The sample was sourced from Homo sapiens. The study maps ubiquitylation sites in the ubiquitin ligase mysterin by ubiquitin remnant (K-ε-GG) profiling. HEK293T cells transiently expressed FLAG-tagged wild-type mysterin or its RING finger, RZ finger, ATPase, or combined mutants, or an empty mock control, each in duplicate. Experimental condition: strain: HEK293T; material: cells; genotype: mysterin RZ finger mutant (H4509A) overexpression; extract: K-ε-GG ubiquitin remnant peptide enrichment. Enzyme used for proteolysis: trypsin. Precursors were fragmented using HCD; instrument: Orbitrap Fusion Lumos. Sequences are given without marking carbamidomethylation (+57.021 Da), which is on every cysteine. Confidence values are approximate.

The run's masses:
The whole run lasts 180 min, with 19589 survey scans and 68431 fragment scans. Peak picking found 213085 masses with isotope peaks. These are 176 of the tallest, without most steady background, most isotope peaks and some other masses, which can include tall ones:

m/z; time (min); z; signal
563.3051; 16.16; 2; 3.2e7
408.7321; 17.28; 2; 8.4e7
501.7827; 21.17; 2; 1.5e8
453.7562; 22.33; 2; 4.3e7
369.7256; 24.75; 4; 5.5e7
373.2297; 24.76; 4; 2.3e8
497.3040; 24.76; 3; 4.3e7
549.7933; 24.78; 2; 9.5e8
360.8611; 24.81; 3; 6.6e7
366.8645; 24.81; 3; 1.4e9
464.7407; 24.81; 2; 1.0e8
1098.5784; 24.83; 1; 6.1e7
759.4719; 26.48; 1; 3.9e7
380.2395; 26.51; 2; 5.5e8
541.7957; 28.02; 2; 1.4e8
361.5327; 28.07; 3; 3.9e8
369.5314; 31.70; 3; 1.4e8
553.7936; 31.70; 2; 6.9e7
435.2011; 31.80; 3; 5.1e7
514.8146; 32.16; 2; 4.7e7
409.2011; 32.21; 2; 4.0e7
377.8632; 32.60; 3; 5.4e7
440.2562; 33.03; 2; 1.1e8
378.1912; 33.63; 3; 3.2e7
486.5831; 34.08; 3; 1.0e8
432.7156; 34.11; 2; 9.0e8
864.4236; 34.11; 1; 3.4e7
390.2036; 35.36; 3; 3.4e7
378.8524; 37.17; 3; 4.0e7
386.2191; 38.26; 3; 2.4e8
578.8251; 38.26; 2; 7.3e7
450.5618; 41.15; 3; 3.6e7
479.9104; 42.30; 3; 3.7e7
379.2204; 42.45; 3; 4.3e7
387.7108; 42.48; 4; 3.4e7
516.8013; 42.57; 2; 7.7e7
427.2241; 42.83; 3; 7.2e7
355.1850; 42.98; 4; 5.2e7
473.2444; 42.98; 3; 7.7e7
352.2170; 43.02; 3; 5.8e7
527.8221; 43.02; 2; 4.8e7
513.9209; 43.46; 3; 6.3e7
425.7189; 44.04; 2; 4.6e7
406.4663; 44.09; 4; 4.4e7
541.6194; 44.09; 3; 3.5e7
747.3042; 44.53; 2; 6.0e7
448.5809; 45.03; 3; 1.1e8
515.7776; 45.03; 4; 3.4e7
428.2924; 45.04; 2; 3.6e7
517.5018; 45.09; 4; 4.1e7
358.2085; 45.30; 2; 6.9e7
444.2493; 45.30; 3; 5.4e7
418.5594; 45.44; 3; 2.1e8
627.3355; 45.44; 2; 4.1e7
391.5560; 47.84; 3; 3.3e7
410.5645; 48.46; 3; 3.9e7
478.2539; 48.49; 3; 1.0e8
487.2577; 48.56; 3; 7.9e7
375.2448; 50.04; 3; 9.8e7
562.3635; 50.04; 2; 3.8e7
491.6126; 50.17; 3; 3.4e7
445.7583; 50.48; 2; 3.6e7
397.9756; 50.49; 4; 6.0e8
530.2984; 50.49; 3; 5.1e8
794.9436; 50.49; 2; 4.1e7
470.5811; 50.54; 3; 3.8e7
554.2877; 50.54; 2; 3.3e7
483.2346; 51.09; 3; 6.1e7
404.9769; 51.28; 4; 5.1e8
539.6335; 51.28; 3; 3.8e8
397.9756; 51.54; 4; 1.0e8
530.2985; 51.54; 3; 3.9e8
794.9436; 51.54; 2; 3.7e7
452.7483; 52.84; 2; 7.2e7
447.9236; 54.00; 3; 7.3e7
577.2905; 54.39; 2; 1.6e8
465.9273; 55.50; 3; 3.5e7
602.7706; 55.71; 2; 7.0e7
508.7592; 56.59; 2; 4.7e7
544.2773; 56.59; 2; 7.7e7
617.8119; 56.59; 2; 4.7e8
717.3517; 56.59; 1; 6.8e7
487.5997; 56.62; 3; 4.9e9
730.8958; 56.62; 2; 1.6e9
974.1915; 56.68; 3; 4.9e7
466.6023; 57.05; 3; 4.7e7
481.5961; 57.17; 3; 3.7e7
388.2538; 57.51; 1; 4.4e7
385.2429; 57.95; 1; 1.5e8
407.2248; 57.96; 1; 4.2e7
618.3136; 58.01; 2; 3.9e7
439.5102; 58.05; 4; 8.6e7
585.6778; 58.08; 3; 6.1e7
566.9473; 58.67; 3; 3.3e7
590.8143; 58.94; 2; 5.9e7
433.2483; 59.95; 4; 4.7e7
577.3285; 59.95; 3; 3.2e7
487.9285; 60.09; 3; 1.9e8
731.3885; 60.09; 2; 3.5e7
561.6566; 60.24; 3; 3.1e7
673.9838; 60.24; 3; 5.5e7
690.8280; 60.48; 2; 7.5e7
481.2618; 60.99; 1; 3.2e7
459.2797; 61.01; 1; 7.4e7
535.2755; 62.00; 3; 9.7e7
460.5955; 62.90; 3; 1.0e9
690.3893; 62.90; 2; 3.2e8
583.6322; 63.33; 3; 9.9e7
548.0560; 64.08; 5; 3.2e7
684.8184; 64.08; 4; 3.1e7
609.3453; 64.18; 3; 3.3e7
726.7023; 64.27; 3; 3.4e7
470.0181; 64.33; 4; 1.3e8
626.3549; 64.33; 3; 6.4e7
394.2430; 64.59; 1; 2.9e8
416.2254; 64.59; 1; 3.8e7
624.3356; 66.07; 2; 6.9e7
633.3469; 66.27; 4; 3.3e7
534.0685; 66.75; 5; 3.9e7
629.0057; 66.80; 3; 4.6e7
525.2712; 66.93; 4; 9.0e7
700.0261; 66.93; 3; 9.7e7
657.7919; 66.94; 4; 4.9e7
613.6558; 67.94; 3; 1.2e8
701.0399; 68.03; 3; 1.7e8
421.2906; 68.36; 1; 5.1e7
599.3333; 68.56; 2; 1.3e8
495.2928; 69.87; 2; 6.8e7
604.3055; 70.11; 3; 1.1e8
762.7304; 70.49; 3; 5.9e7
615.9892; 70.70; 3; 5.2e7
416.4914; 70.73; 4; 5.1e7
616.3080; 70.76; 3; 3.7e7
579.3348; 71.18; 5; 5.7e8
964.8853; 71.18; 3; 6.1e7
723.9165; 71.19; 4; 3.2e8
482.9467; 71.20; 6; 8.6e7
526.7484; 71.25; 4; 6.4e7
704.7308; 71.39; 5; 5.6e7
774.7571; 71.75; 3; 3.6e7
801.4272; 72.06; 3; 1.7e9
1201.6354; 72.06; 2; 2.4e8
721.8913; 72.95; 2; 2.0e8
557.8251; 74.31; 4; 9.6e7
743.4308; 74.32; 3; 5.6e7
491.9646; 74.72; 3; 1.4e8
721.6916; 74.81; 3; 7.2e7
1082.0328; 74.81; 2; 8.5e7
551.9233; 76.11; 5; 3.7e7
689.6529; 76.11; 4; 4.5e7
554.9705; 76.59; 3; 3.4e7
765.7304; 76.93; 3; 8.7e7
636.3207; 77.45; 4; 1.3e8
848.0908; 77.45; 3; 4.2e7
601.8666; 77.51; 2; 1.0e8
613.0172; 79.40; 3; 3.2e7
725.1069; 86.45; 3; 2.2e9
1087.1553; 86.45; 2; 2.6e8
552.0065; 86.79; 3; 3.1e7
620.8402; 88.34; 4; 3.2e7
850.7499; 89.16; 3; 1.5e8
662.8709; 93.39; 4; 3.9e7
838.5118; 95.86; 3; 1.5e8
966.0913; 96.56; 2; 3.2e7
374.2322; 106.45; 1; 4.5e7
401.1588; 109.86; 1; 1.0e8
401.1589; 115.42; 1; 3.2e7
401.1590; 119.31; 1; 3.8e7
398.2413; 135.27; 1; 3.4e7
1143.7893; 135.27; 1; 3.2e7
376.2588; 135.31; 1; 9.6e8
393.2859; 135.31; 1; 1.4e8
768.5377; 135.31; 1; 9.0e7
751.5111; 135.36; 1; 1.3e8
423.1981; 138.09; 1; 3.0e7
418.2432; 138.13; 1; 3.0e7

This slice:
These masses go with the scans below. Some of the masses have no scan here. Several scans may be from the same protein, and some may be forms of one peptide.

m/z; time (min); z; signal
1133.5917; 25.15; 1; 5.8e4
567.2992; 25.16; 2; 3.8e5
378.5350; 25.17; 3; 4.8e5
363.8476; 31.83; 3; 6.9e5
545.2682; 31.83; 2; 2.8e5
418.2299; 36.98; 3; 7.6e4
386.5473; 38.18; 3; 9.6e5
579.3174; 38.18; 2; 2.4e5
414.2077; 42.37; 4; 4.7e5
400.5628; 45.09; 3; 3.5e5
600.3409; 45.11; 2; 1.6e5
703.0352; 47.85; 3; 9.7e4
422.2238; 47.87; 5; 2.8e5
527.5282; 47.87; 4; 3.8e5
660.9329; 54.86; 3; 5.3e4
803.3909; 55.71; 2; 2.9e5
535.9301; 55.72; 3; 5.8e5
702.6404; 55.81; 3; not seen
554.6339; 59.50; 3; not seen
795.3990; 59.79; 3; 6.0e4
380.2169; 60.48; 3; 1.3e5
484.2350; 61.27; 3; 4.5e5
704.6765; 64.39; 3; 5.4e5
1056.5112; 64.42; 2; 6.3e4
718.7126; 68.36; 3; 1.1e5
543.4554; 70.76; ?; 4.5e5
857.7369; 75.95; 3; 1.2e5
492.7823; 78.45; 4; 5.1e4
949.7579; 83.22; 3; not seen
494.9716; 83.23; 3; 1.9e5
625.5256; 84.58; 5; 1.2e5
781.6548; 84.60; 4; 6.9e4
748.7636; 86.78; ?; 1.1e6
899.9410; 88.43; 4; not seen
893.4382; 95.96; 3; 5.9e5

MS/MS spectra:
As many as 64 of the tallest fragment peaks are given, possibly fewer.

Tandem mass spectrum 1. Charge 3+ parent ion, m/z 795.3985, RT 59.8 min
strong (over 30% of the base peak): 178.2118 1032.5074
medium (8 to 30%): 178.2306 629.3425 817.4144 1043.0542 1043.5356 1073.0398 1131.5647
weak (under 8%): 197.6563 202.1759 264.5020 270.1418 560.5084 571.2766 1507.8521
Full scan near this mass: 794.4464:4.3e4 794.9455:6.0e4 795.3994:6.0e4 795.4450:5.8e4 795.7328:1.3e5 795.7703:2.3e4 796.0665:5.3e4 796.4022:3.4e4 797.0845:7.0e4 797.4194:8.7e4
Sequences that fit:
1. AGK[+114.0429]PACALCPLVGGTSTGGPATAR (prob. 60%)
Source protein: E3 ubiquitin-protein ligase TRIM56 (TRIM56, Q9BRZ2), if the peptide is right
Ion assignments: {"y7": 629.34, "y9": 817.41, "y12": 1032.51, "y13": 1131.56}

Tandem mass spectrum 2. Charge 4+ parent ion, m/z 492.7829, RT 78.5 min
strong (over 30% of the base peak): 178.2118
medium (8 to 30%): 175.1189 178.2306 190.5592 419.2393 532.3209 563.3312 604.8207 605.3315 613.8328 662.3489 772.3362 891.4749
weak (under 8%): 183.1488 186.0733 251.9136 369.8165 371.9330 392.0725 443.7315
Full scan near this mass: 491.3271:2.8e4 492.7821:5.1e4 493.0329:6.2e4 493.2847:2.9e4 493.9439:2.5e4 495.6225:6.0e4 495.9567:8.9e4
Sequences that fit:
1. FAK[+114.0429]IHISVSEPIIPFR (prob. 90%)
Source protein: Elongation factor-like GTPase 1 (EFL1, Q7Z2Z2)
Ion assignments: {"y1": 175.12, "y3": 419.24, "y4": 532.32, "b10++": 613.83, "b11++": 662.35, "b10-H2O++": 604.82}

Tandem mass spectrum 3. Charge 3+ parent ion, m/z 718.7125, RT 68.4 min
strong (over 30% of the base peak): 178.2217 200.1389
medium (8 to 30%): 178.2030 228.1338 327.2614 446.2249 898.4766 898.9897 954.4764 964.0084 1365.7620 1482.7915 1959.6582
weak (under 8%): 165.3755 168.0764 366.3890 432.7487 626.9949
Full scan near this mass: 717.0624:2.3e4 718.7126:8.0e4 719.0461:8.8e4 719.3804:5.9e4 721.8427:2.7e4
Sequences that fit:
1. NLMTSEIHNTVK[+114.0429]IIPDSK (prob. 60%)
Source protein: Centromere/kinetochore protein zw10 homolog (ZW10, O43264), if the peptide is right
Ion assignments: {"y4": 446.22, "y11": 1365.76, "y15++": 898.48, "y16++": 964.01, "b2": 228.13, "a2": 200.14}

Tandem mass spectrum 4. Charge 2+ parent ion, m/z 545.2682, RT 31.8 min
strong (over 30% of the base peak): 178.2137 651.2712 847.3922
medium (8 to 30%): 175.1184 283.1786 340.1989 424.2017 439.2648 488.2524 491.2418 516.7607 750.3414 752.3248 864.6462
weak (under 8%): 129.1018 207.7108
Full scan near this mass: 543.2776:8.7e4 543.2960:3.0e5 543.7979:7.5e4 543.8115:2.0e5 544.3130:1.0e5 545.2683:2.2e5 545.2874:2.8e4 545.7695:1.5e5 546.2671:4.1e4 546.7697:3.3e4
Sequences that fit:
1. K[+114.0429]PVCGVCR (prob. 99%)
Source protein: E3 ubiquitin-protein ligase RNF114 (RNF114, Q9Y508)
Ion assignments: {"y1": 175.12, "y4": 491.24, "y5": 651.27, "y6": 750.34, "y7": 847.39, "y7++": 424.20, "b2": 340.20, "b3": 439.26}

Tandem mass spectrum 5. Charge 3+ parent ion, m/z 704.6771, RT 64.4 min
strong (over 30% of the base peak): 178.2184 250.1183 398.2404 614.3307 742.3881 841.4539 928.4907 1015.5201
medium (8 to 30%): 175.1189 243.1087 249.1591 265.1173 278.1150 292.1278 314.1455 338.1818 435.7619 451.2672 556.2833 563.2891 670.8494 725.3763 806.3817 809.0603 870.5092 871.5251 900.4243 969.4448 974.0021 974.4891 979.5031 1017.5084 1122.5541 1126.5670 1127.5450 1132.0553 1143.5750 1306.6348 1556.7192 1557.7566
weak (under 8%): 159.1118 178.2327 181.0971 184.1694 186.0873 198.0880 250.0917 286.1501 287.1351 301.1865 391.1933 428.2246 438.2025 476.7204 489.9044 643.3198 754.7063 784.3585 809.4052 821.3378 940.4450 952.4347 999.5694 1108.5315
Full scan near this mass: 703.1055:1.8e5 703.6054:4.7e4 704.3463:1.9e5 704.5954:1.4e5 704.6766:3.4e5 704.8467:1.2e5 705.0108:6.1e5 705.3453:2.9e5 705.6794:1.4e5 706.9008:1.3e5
Sequences that fit:
1. GANAK[+114.0429]SYYQSSVQYLYR (prob. 99%)
Source protein: Dynein axonemal assembly factor 5 (DNAAF5, Q86Y56)
Ion assignments: {"y1": 175.12, "y2": 338.18, "y3": 451.27, "y4": 614.33, "y5": 742.39, "y6": 841.45, "y7": 928.49, "y8": 1015.52, "y9": 1143.58, "y10": 1306.63, "y12": 1556.72, "b3": 243.11, "b4": 314.15, "b5": 556.28, "b6": 643.32, "b7": 806.38, "b8": 969.44, "y9-NH3": 1126.57, "y9-H2O++": 563.29, "a4": 286.15, "internal-AN": 186.09, "internal-YQ": 292.13, "internal-NAK[+114.0429]": 428.22}

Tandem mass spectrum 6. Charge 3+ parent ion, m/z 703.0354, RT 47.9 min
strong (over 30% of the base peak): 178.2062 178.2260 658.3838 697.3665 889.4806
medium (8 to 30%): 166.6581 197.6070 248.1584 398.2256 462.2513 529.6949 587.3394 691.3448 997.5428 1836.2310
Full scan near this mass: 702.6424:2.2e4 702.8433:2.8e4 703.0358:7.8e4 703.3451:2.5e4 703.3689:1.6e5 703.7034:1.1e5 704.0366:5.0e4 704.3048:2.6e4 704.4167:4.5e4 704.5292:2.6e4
Sequences that fit:
1. NSQK[+114.0429]IDRLDGAHAPELTK (prob. 90%)
Source protein: Glutaredoxin-3 (GLRX3, O76003)
Ion assignments: {"y2": 248.16, "y5": 587.34, "y6": 658.38, "y7++": 398.23, "y9++": 462.25, "y15++": 889.48, "precursor-NH3+++": 697.37}

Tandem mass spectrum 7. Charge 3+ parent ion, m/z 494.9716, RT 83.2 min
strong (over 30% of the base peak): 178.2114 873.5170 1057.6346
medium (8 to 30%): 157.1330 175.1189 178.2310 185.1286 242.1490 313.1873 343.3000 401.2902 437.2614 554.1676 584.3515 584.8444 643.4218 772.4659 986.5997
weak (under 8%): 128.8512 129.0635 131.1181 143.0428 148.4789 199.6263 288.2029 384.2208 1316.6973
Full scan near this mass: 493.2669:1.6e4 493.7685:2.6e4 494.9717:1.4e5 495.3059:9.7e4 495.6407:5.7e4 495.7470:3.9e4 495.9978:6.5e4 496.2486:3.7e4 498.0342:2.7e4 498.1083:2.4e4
Sequences that fit:
1. LALQALTEK[+114.0429]LLR (prob. 98%)
Source protein: Cytoskeleton-associated protein 4 (CKAP4, Q07065)
Ion assignments: {"y1": 175.12, "y2": 288.20, "y3": 401.29, "y4": 643.42, "y5": 772.47, "y6": 873.52, "y6++": 437.26, "y7": 986.60, "y8": 1057.63, "b2": 185.13, "y9-H2O++": 584.35, "a2": 157.13, "internal-LQ": 242.15, "internal-ALQ": 313.19}

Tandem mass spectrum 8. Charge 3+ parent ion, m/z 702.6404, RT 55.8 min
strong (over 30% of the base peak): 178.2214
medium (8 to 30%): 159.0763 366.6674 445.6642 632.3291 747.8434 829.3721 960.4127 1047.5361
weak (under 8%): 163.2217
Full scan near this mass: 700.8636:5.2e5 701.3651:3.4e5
Sequences that fit:
1. GEDFYCVTCHETK[+114.0429]FAK (prob. 40%)
2. GEDFYCVTCHETKFAK[+114.0429] (prob. 20%)
Source protein: Four and a half LIM domains protein 1 (FHL1, Q13642), if the peptide is right
Ion assignments (best match): {"y11++": 747.84, "y12++": 829.37, "y14++": 960.41, "a2": 159.08}

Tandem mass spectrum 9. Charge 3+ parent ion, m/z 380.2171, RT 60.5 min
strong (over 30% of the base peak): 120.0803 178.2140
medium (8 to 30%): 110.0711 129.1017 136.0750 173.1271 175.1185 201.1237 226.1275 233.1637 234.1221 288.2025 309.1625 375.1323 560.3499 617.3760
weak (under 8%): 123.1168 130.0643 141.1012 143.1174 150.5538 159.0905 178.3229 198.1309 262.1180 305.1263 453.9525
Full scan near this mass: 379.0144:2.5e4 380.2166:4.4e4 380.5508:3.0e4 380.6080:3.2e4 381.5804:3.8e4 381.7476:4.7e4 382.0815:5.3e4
Sequences that fit:
1. NFFLSK[+114.0429]IR (prob. 98%)
Source protein: E3 ubiquitin-protein ligase RNF114 (RNF114, Q9Y508)
Ion assignments: {"y1": 175.12, "y2": 288.20, "y4": 617.38, "b2": 262.12, "a2": 234.12, "immonium F": 120.08}

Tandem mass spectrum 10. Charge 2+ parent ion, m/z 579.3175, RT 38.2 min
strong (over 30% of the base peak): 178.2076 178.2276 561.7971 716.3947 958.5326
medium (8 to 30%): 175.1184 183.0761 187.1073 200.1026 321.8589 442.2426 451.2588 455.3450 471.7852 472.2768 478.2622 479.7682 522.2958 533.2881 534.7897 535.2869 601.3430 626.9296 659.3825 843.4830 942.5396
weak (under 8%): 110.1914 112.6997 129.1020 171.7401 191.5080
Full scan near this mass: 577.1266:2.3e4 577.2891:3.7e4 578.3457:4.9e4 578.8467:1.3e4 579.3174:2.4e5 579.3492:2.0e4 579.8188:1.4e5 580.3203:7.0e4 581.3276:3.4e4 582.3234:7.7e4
Sequences that fit:
1. AQK[+114.0429]GELLER (prob. 99%)
Source protein: Centromere/kinetochore protein zw10 homolog (ZW10, O43264)
Ion assignments: {"y1": 175.12, "y5": 659.38, "y6": 716.39, "y7": 958.53, "y7++": 479.77, "b2": 200.10, "b3": 442.24, "y8-H2O++": 534.79, "y8-NH3++": 535.29, "b2-NH3": 183.08}

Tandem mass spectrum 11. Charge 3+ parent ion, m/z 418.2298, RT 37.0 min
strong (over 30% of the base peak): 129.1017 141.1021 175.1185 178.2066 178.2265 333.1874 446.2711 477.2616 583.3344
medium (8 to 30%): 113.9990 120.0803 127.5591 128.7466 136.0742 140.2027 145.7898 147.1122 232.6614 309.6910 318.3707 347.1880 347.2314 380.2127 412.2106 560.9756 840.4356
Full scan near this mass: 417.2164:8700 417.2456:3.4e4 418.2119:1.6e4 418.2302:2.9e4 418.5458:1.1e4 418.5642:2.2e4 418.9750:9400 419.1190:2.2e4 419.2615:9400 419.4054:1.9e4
Sequences that fit:
1. GK[+114.0429]LEQHLTGR (prob. 99%)
Source protein: Elongation factor-like GTPase 1 (EFL1, Q7Z2Z2)
Ion assignments: {"y1": 175.12, "y3": 333.19, "y4": 446.27, "y5": 583.33, "y7": 840.44, "y8++": 477.26, "y7-NH3++": 412.21}

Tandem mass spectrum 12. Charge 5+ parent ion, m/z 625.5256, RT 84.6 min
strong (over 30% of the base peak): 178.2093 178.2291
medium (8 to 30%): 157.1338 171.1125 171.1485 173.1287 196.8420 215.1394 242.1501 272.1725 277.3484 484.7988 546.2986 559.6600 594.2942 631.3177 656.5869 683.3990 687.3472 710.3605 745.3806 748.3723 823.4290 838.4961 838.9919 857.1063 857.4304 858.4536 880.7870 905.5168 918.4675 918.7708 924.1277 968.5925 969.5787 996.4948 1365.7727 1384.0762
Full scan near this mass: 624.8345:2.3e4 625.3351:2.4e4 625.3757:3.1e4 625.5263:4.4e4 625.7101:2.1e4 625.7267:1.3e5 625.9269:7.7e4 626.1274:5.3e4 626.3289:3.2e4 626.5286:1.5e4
Sequences that fit:
1. VAAIEATGAVIHFGNGK[+114.0429]SVDDVLSHFAQR (prob. 90%)
Source protein: Dynein axonemal assembly factor 5 (DNAAF5, Q86Y56)
Ion assignments: {"y6": 745.38, "y7": 858.45, "y10++": 594.29, "y12++": 687.35, "y22+++": 823.43, "y23+++": 857.11, "y24+++": 880.79, "b2": 171.11, "b3": 242.15}

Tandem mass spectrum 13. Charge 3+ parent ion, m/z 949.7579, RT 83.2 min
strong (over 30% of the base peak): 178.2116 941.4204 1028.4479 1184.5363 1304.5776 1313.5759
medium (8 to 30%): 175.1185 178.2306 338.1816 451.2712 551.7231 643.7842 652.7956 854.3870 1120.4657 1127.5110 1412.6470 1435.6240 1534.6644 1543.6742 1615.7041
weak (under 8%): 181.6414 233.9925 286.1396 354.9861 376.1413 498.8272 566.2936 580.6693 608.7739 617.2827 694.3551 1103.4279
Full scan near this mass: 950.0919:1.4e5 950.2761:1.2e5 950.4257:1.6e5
Sequences that fit:
1. DK[+114.0429]AQETMDSLAMVEGVSSCQDLYR (prob. 99%)
Source protein: Dynein axonemal assembly factor 5 (DNAAF5, Q86Y56)
Ion assignments: {"y1": 175.12, "y2": 338.18, "y3": 451.27, "y4": 566.29, "y5": 694.36, "y6": 854.39, "y7": 941.42, "y8": 1028.45, "y9": 1127.51, "y10": 1184.54, "y11": 1313.58, "y12": 1412.65, "y13": 1543.67, "b9": 1120.47, "b10++": 617.28, "b11": 1304.58, "b11++": 652.80, "b12": 1435.62, "b13": 1534.66, "b9-NH3": 1103.43, "b9-H2O++": 551.72, "b11-H2O++": 643.78, "internal-VEG": 286.14}

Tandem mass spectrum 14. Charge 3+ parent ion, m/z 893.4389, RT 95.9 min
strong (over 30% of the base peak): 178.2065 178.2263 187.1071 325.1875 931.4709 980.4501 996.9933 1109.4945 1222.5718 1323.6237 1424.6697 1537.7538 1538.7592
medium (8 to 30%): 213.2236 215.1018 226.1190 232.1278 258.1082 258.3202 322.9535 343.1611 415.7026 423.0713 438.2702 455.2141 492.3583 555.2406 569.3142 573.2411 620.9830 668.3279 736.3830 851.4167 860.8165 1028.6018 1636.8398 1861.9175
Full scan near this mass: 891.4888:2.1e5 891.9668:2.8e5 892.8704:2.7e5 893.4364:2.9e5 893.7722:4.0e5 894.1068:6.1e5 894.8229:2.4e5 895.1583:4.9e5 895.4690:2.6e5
Sequences that fit:
1. DVQETLMPQVLTTLEEDSK[+114.0429]MTR (prob. 99%)
Source protein: Dynein axonemal assembly factor 5 (DNAAF5, Q86Y56)
Ion assignments: {"y5": 736.38, "y6": 851.42, "y7": 980.45, "y8": 1109.49, "y8++": 555.24, "y9": 1222.57, "y10": 1323.62, "y11": 1424.67, "y12": 1537.75, "y13": 1636.84, "y15": 1861.92, "y15++": 931.47, "y16++": 996.99, "b2": 215.10, "b3": 343.16, "b5": 573.24, "b6-H2O": 668.33, "a2": 187.11, "internal-PQ": 226.12, "internal-QE": 258.11, "internal-PQV": 325.19, "internal-PQVL": 438.27, "y12 iso1": 1538.76}

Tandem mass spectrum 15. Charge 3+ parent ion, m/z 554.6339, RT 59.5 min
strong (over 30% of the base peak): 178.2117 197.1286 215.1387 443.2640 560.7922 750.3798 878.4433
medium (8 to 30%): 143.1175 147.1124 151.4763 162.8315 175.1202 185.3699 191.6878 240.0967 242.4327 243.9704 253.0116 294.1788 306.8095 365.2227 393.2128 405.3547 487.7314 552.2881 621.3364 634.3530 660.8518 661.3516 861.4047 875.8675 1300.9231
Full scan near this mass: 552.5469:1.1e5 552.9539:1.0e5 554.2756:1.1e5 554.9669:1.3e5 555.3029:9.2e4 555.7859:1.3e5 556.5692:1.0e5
Sequences that fit:
1. ELVSLK[+114.0429]QEQQAFK (prob. 99%)
Source protein: Cytoskeleton-associated protein 4 (CKAP4, Q07065)
Ion assignments: {"y1": 147.11, "y2": 294.18, "y3": 365.22, "y5": 621.34, "y6": 750.38, "y7": 878.44, "y8++": 560.79, "y10++": 660.85, "y7-NH3": 861.40, "y8-NH3++": 552.29, "a2": 215.14, "internal-SLK[+114.0429]": 443.26, "y10++ iso1": 661.35}

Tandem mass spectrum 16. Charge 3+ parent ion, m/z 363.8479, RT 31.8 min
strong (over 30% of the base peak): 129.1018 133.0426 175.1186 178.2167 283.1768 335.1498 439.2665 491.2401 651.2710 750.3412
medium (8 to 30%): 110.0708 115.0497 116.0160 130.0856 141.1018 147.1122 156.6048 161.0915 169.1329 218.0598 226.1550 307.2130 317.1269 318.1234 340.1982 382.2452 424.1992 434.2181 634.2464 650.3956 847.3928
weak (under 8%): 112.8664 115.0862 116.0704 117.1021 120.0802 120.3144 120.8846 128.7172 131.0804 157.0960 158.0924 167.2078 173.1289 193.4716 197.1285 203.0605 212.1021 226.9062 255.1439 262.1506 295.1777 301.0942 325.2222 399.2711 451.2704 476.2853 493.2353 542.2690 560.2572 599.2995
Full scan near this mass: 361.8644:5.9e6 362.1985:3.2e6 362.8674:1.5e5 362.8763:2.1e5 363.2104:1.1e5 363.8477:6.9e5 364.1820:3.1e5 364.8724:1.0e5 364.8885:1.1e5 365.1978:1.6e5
Same neutral mass as scan 4, in a different charge state and at about the same time. The peaks in common include scan 4's b2, b3, y1, y4, y5, y6, y7 and y7++.
Sequences that fit:
1. K[+114.0429]PVCGVCR (prob. 99%)
Source protein: E3 ubiquitin-protein ligase RNF114 (RNF114, Q9Y508)
Ion assignments: {"y1": 175.12, "y2": 335.15, "y3": 434.22, "y4": 491.24, "y5": 651.27, "y6": 750.34, "y7": 847.39, "y7++": 424.20, "b2": 340.20, "b3": 439.27, "b4": 599.30, "y1-NH3": 158.09, "y2-NH3": 318.12, "y5-NH3": 634.25, "internal-GV-CO": 129.10, "internal-GV": 157.10, "internal-PV-CO": 169.13, "internal-PV": 197.13, "internal-CG": 218.06, "internal-VCG": 317.13, "immonium C(cam)": 133.04}

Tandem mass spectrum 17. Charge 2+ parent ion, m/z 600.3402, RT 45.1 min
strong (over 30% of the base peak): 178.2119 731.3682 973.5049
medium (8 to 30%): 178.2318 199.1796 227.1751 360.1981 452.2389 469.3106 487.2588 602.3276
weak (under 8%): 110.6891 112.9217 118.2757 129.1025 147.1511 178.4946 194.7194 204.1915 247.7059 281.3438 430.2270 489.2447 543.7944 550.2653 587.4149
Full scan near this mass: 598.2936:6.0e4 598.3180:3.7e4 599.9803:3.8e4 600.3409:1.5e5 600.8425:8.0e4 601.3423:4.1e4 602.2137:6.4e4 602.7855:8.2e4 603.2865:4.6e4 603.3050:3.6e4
Sequences that fit:
1. LIK[+114.0429]ELEGQR (prob. 99%)
Source protein: Centrosome-associated protein CEP250 (CEP250, Q9BV73)
Ion assignments: {"y3": 360.20, "y4": 489.24, "y5": 602.33, "y6": 731.37, "y7": 973.50, "y7++": 487.26, "y8++": 543.79, "b2": 227.18, "b3": 469.31, "a2": 199.18}

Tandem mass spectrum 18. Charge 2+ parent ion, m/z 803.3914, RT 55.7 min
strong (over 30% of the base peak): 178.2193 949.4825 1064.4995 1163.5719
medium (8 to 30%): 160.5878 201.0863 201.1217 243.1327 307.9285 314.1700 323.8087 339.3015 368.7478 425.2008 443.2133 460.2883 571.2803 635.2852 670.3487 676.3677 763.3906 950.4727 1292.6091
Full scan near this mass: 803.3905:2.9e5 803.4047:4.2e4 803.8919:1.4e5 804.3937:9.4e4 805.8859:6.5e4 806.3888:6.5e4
Sequences that fit:
1. EALEVDWSSEK[+114.0429]AK (prob. 95%)
Source protein: SUMO-activating enzyme subunit 1 (SAE1, Q9UBE0)
Ion assignments: {"y3": 460.29, "y5": 676.37, "y6": 763.39, "y7": 949.48, "y8": 1064.50, "y9": 1163.57, "y10": 1292.61, "b2": 201.09, "b3": 314.17, "b4": 443.21, "y2-NH3": 201.12, "b4-H2O": 425.20, "internal-LE": 243.13}

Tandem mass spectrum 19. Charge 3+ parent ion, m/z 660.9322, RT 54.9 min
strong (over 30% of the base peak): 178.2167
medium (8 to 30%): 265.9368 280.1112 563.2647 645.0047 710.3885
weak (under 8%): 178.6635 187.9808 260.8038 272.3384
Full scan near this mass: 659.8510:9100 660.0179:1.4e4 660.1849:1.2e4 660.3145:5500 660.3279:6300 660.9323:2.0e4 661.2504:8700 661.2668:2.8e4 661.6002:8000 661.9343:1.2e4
Sequences that fit:
1. CFDK[+114.0429]FCANTCVECR (prob. 60%)
Source protein: Four and a half LIM domains protein 1 (FHL1, Q13642), if the peptide is right
Ion assignments: {"y4": 563.26, "a2": 280.11}

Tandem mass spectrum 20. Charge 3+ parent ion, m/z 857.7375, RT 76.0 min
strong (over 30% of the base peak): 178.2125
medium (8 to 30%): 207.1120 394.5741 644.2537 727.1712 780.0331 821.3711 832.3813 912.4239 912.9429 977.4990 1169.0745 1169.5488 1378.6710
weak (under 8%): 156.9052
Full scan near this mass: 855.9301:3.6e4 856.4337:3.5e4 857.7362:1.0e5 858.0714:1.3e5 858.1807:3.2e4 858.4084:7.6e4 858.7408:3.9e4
Sequences that fit:
1. FSPDSTLLATCSADQTCK[+114.0429]IWR (prob. 60%)
Source protein: Target of rapamycin complex subunit LST8 (MLST8, Q9BVC4), if the peptide is right
Ion assignments: {"y6": 977.50, "y10": 1378.67, "y14++": 912.42, "y19++": 1169.07, "a2": 207.11}

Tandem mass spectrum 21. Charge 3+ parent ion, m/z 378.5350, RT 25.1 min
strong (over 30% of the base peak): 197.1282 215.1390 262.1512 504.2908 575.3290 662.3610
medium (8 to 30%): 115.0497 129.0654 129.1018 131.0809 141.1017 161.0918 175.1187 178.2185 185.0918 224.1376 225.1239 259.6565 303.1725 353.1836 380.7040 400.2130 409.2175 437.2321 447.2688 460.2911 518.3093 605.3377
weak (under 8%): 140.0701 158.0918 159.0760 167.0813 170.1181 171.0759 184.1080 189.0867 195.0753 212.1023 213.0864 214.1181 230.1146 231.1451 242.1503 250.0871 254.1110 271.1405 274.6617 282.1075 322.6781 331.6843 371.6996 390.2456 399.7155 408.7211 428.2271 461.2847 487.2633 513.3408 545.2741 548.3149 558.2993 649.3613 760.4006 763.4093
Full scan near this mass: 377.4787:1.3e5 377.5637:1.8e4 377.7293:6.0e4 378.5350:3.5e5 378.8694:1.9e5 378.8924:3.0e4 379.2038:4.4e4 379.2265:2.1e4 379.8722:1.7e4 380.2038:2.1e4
Sequences that fit:
1. EIQTSAK[+114.0429]SR (prob. 99%)
Source protein: Cytoskeleton-associated protein 4 (CKAP4, Q07065)
Ion assignments: {"y1": 175.12, "y2": 262.15, "y3": 504.29, "y4": 575.33, "y5": 662.36, "y5++": 331.68, "y6": 763.41, "y1-NH3": 158.09, "y3-NH3": 487.26, "y4-NH3": 558.30, "y5-H2O++": 322.68, "y7-H2O++": 437.23, "b2-H2O": 225.12, "b3-H2O": 353.18, "a2": 215.14}

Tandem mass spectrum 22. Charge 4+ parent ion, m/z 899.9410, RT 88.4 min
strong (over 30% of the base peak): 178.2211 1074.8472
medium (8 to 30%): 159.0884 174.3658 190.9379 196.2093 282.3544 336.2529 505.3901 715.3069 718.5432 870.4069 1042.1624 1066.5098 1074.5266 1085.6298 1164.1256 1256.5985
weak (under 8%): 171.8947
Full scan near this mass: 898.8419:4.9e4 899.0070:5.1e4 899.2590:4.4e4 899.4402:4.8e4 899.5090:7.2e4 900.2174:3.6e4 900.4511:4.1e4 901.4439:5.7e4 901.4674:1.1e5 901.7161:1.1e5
Sequences that fit: unknown

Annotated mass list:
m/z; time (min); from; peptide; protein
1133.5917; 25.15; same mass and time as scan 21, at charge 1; EIQTSAK[+114.0429]SR; CKAP4
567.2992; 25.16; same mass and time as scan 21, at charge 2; EIQTSAK[+114.0429]SR; CKAP4
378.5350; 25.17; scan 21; EIQTSAK[+114.0429]SR; CKAP4
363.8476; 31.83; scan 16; K[+114.0429]PVCGVCR; RNF114
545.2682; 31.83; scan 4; K[+114.0429]PVCGVCR; RNF114
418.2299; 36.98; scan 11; GK[+114.0429]LEQHLTGR; EFL1
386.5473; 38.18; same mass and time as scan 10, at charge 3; AQK[+114.0429]GELLER; ZW10
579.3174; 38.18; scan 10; AQK[+114.0429]GELLER; ZW10
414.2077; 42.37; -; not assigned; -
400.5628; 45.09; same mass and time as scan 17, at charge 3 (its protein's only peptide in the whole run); LIK[+114.0429]ELEGQR; CEP250 (rests on one peptide)
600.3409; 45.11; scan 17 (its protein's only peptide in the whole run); LIK[+114.0429]ELEGQR; CEP250 (rests on one peptide)
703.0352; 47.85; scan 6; NSQK[+114.0429]IDRLDGAHAPELTK; GLRX3
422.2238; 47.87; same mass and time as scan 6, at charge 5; NSQK[+114.0429]IDRLDGAHAPELTK; GLRX3
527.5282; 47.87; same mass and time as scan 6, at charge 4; NSQK[+114.0429]IDRLDGAHAPELTK; GLRX3
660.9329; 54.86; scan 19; CFDK[+114.0429]FCANTCVECR (uncertain); FHL1, if the peptide is right
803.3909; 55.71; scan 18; EALEVDWSSEK[+114.0429]AK; SAE1
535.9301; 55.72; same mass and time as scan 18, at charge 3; EALEVDWSSEK[+114.0429]AK; SAE1
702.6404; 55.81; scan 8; GEDFYCVTCHETK[+114.0429]FAK (only a guess); FHL1, if the peptide is right
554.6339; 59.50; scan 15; ELVSLK[+114.0429]QEQQAFK; CKAP4
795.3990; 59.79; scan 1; AGK[+114.0429]PACALCPLVGGTSTGGPATAR (uncertain); TRIM56, if the peptide is right
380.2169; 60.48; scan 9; NFFLSK[+114.0429]IR; RNF114
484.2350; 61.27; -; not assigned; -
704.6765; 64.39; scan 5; GANAK[+114.0429]SYYQSSVQYLYR; DNAAF5
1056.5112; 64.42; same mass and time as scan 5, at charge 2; GANAK[+114.0429]SYYQSSVQYLYR; DNAAF5
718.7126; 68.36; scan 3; NLMTSEIHNTVK[+114.0429]IIPDSK (uncertain); ZW10, if the peptide is right
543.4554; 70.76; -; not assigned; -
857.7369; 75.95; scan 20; FSPDSTLLATCSADQTCK[+114.0429]IWR (uncertain); MLST8, if the peptide is right
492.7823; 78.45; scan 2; FAK[+114.0429]IHISVSEPIIPFR; EFL1
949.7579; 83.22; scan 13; DK[+114.0429]AQETMDSLAMVEGVSSCQDLYR; DNAAF5
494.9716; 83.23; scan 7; LALQALTEK[+114.0429]LLR; CKAP4
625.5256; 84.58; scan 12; VAAIEATGAVIHFGNGK[+114.0429]SVDDVLSHFAQR; DNAAF5
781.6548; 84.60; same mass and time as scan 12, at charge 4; VAAIEATGAVIHFGNGK[+114.0429]SVDDVLSHFAQR; DNAAF5
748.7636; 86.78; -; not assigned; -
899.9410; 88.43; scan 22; not assigned; -
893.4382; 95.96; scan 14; DVQETLMPQVLTTLEEDSK[+114.0429]MTR; DNAAF5

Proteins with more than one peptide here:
- Scans 2 and 11: 2 peptides of Elongation factor-like GTPase 1 (EFL1, Q7Z2Z2). These scans cover residues 678-693 and 805-814 of its 1120 residues.
- Scans 4, 9 and 16: 2 peptides of E3 ubiquitin-protein ligase RNF114 (RNF114, Q9Y508). These scans cover residues 61-68 and 97-104 of its 228 residues.
- Scans 5, 12, 13 and 14: 4 peptides of Dynein axonemal assembly factor 5 (DNAAF5, Q86Y56). These scans cover residues 225-253, 537-560, 697-718 and 776-792 of its 855 residues.
- Scans 7, 15 and 21: 3 peptides of Cytoskeleton-associated protein 4 (CKAP4, Q07065). These scans cover residues 295-303, 327-339 and 347-358 of its 602 residues.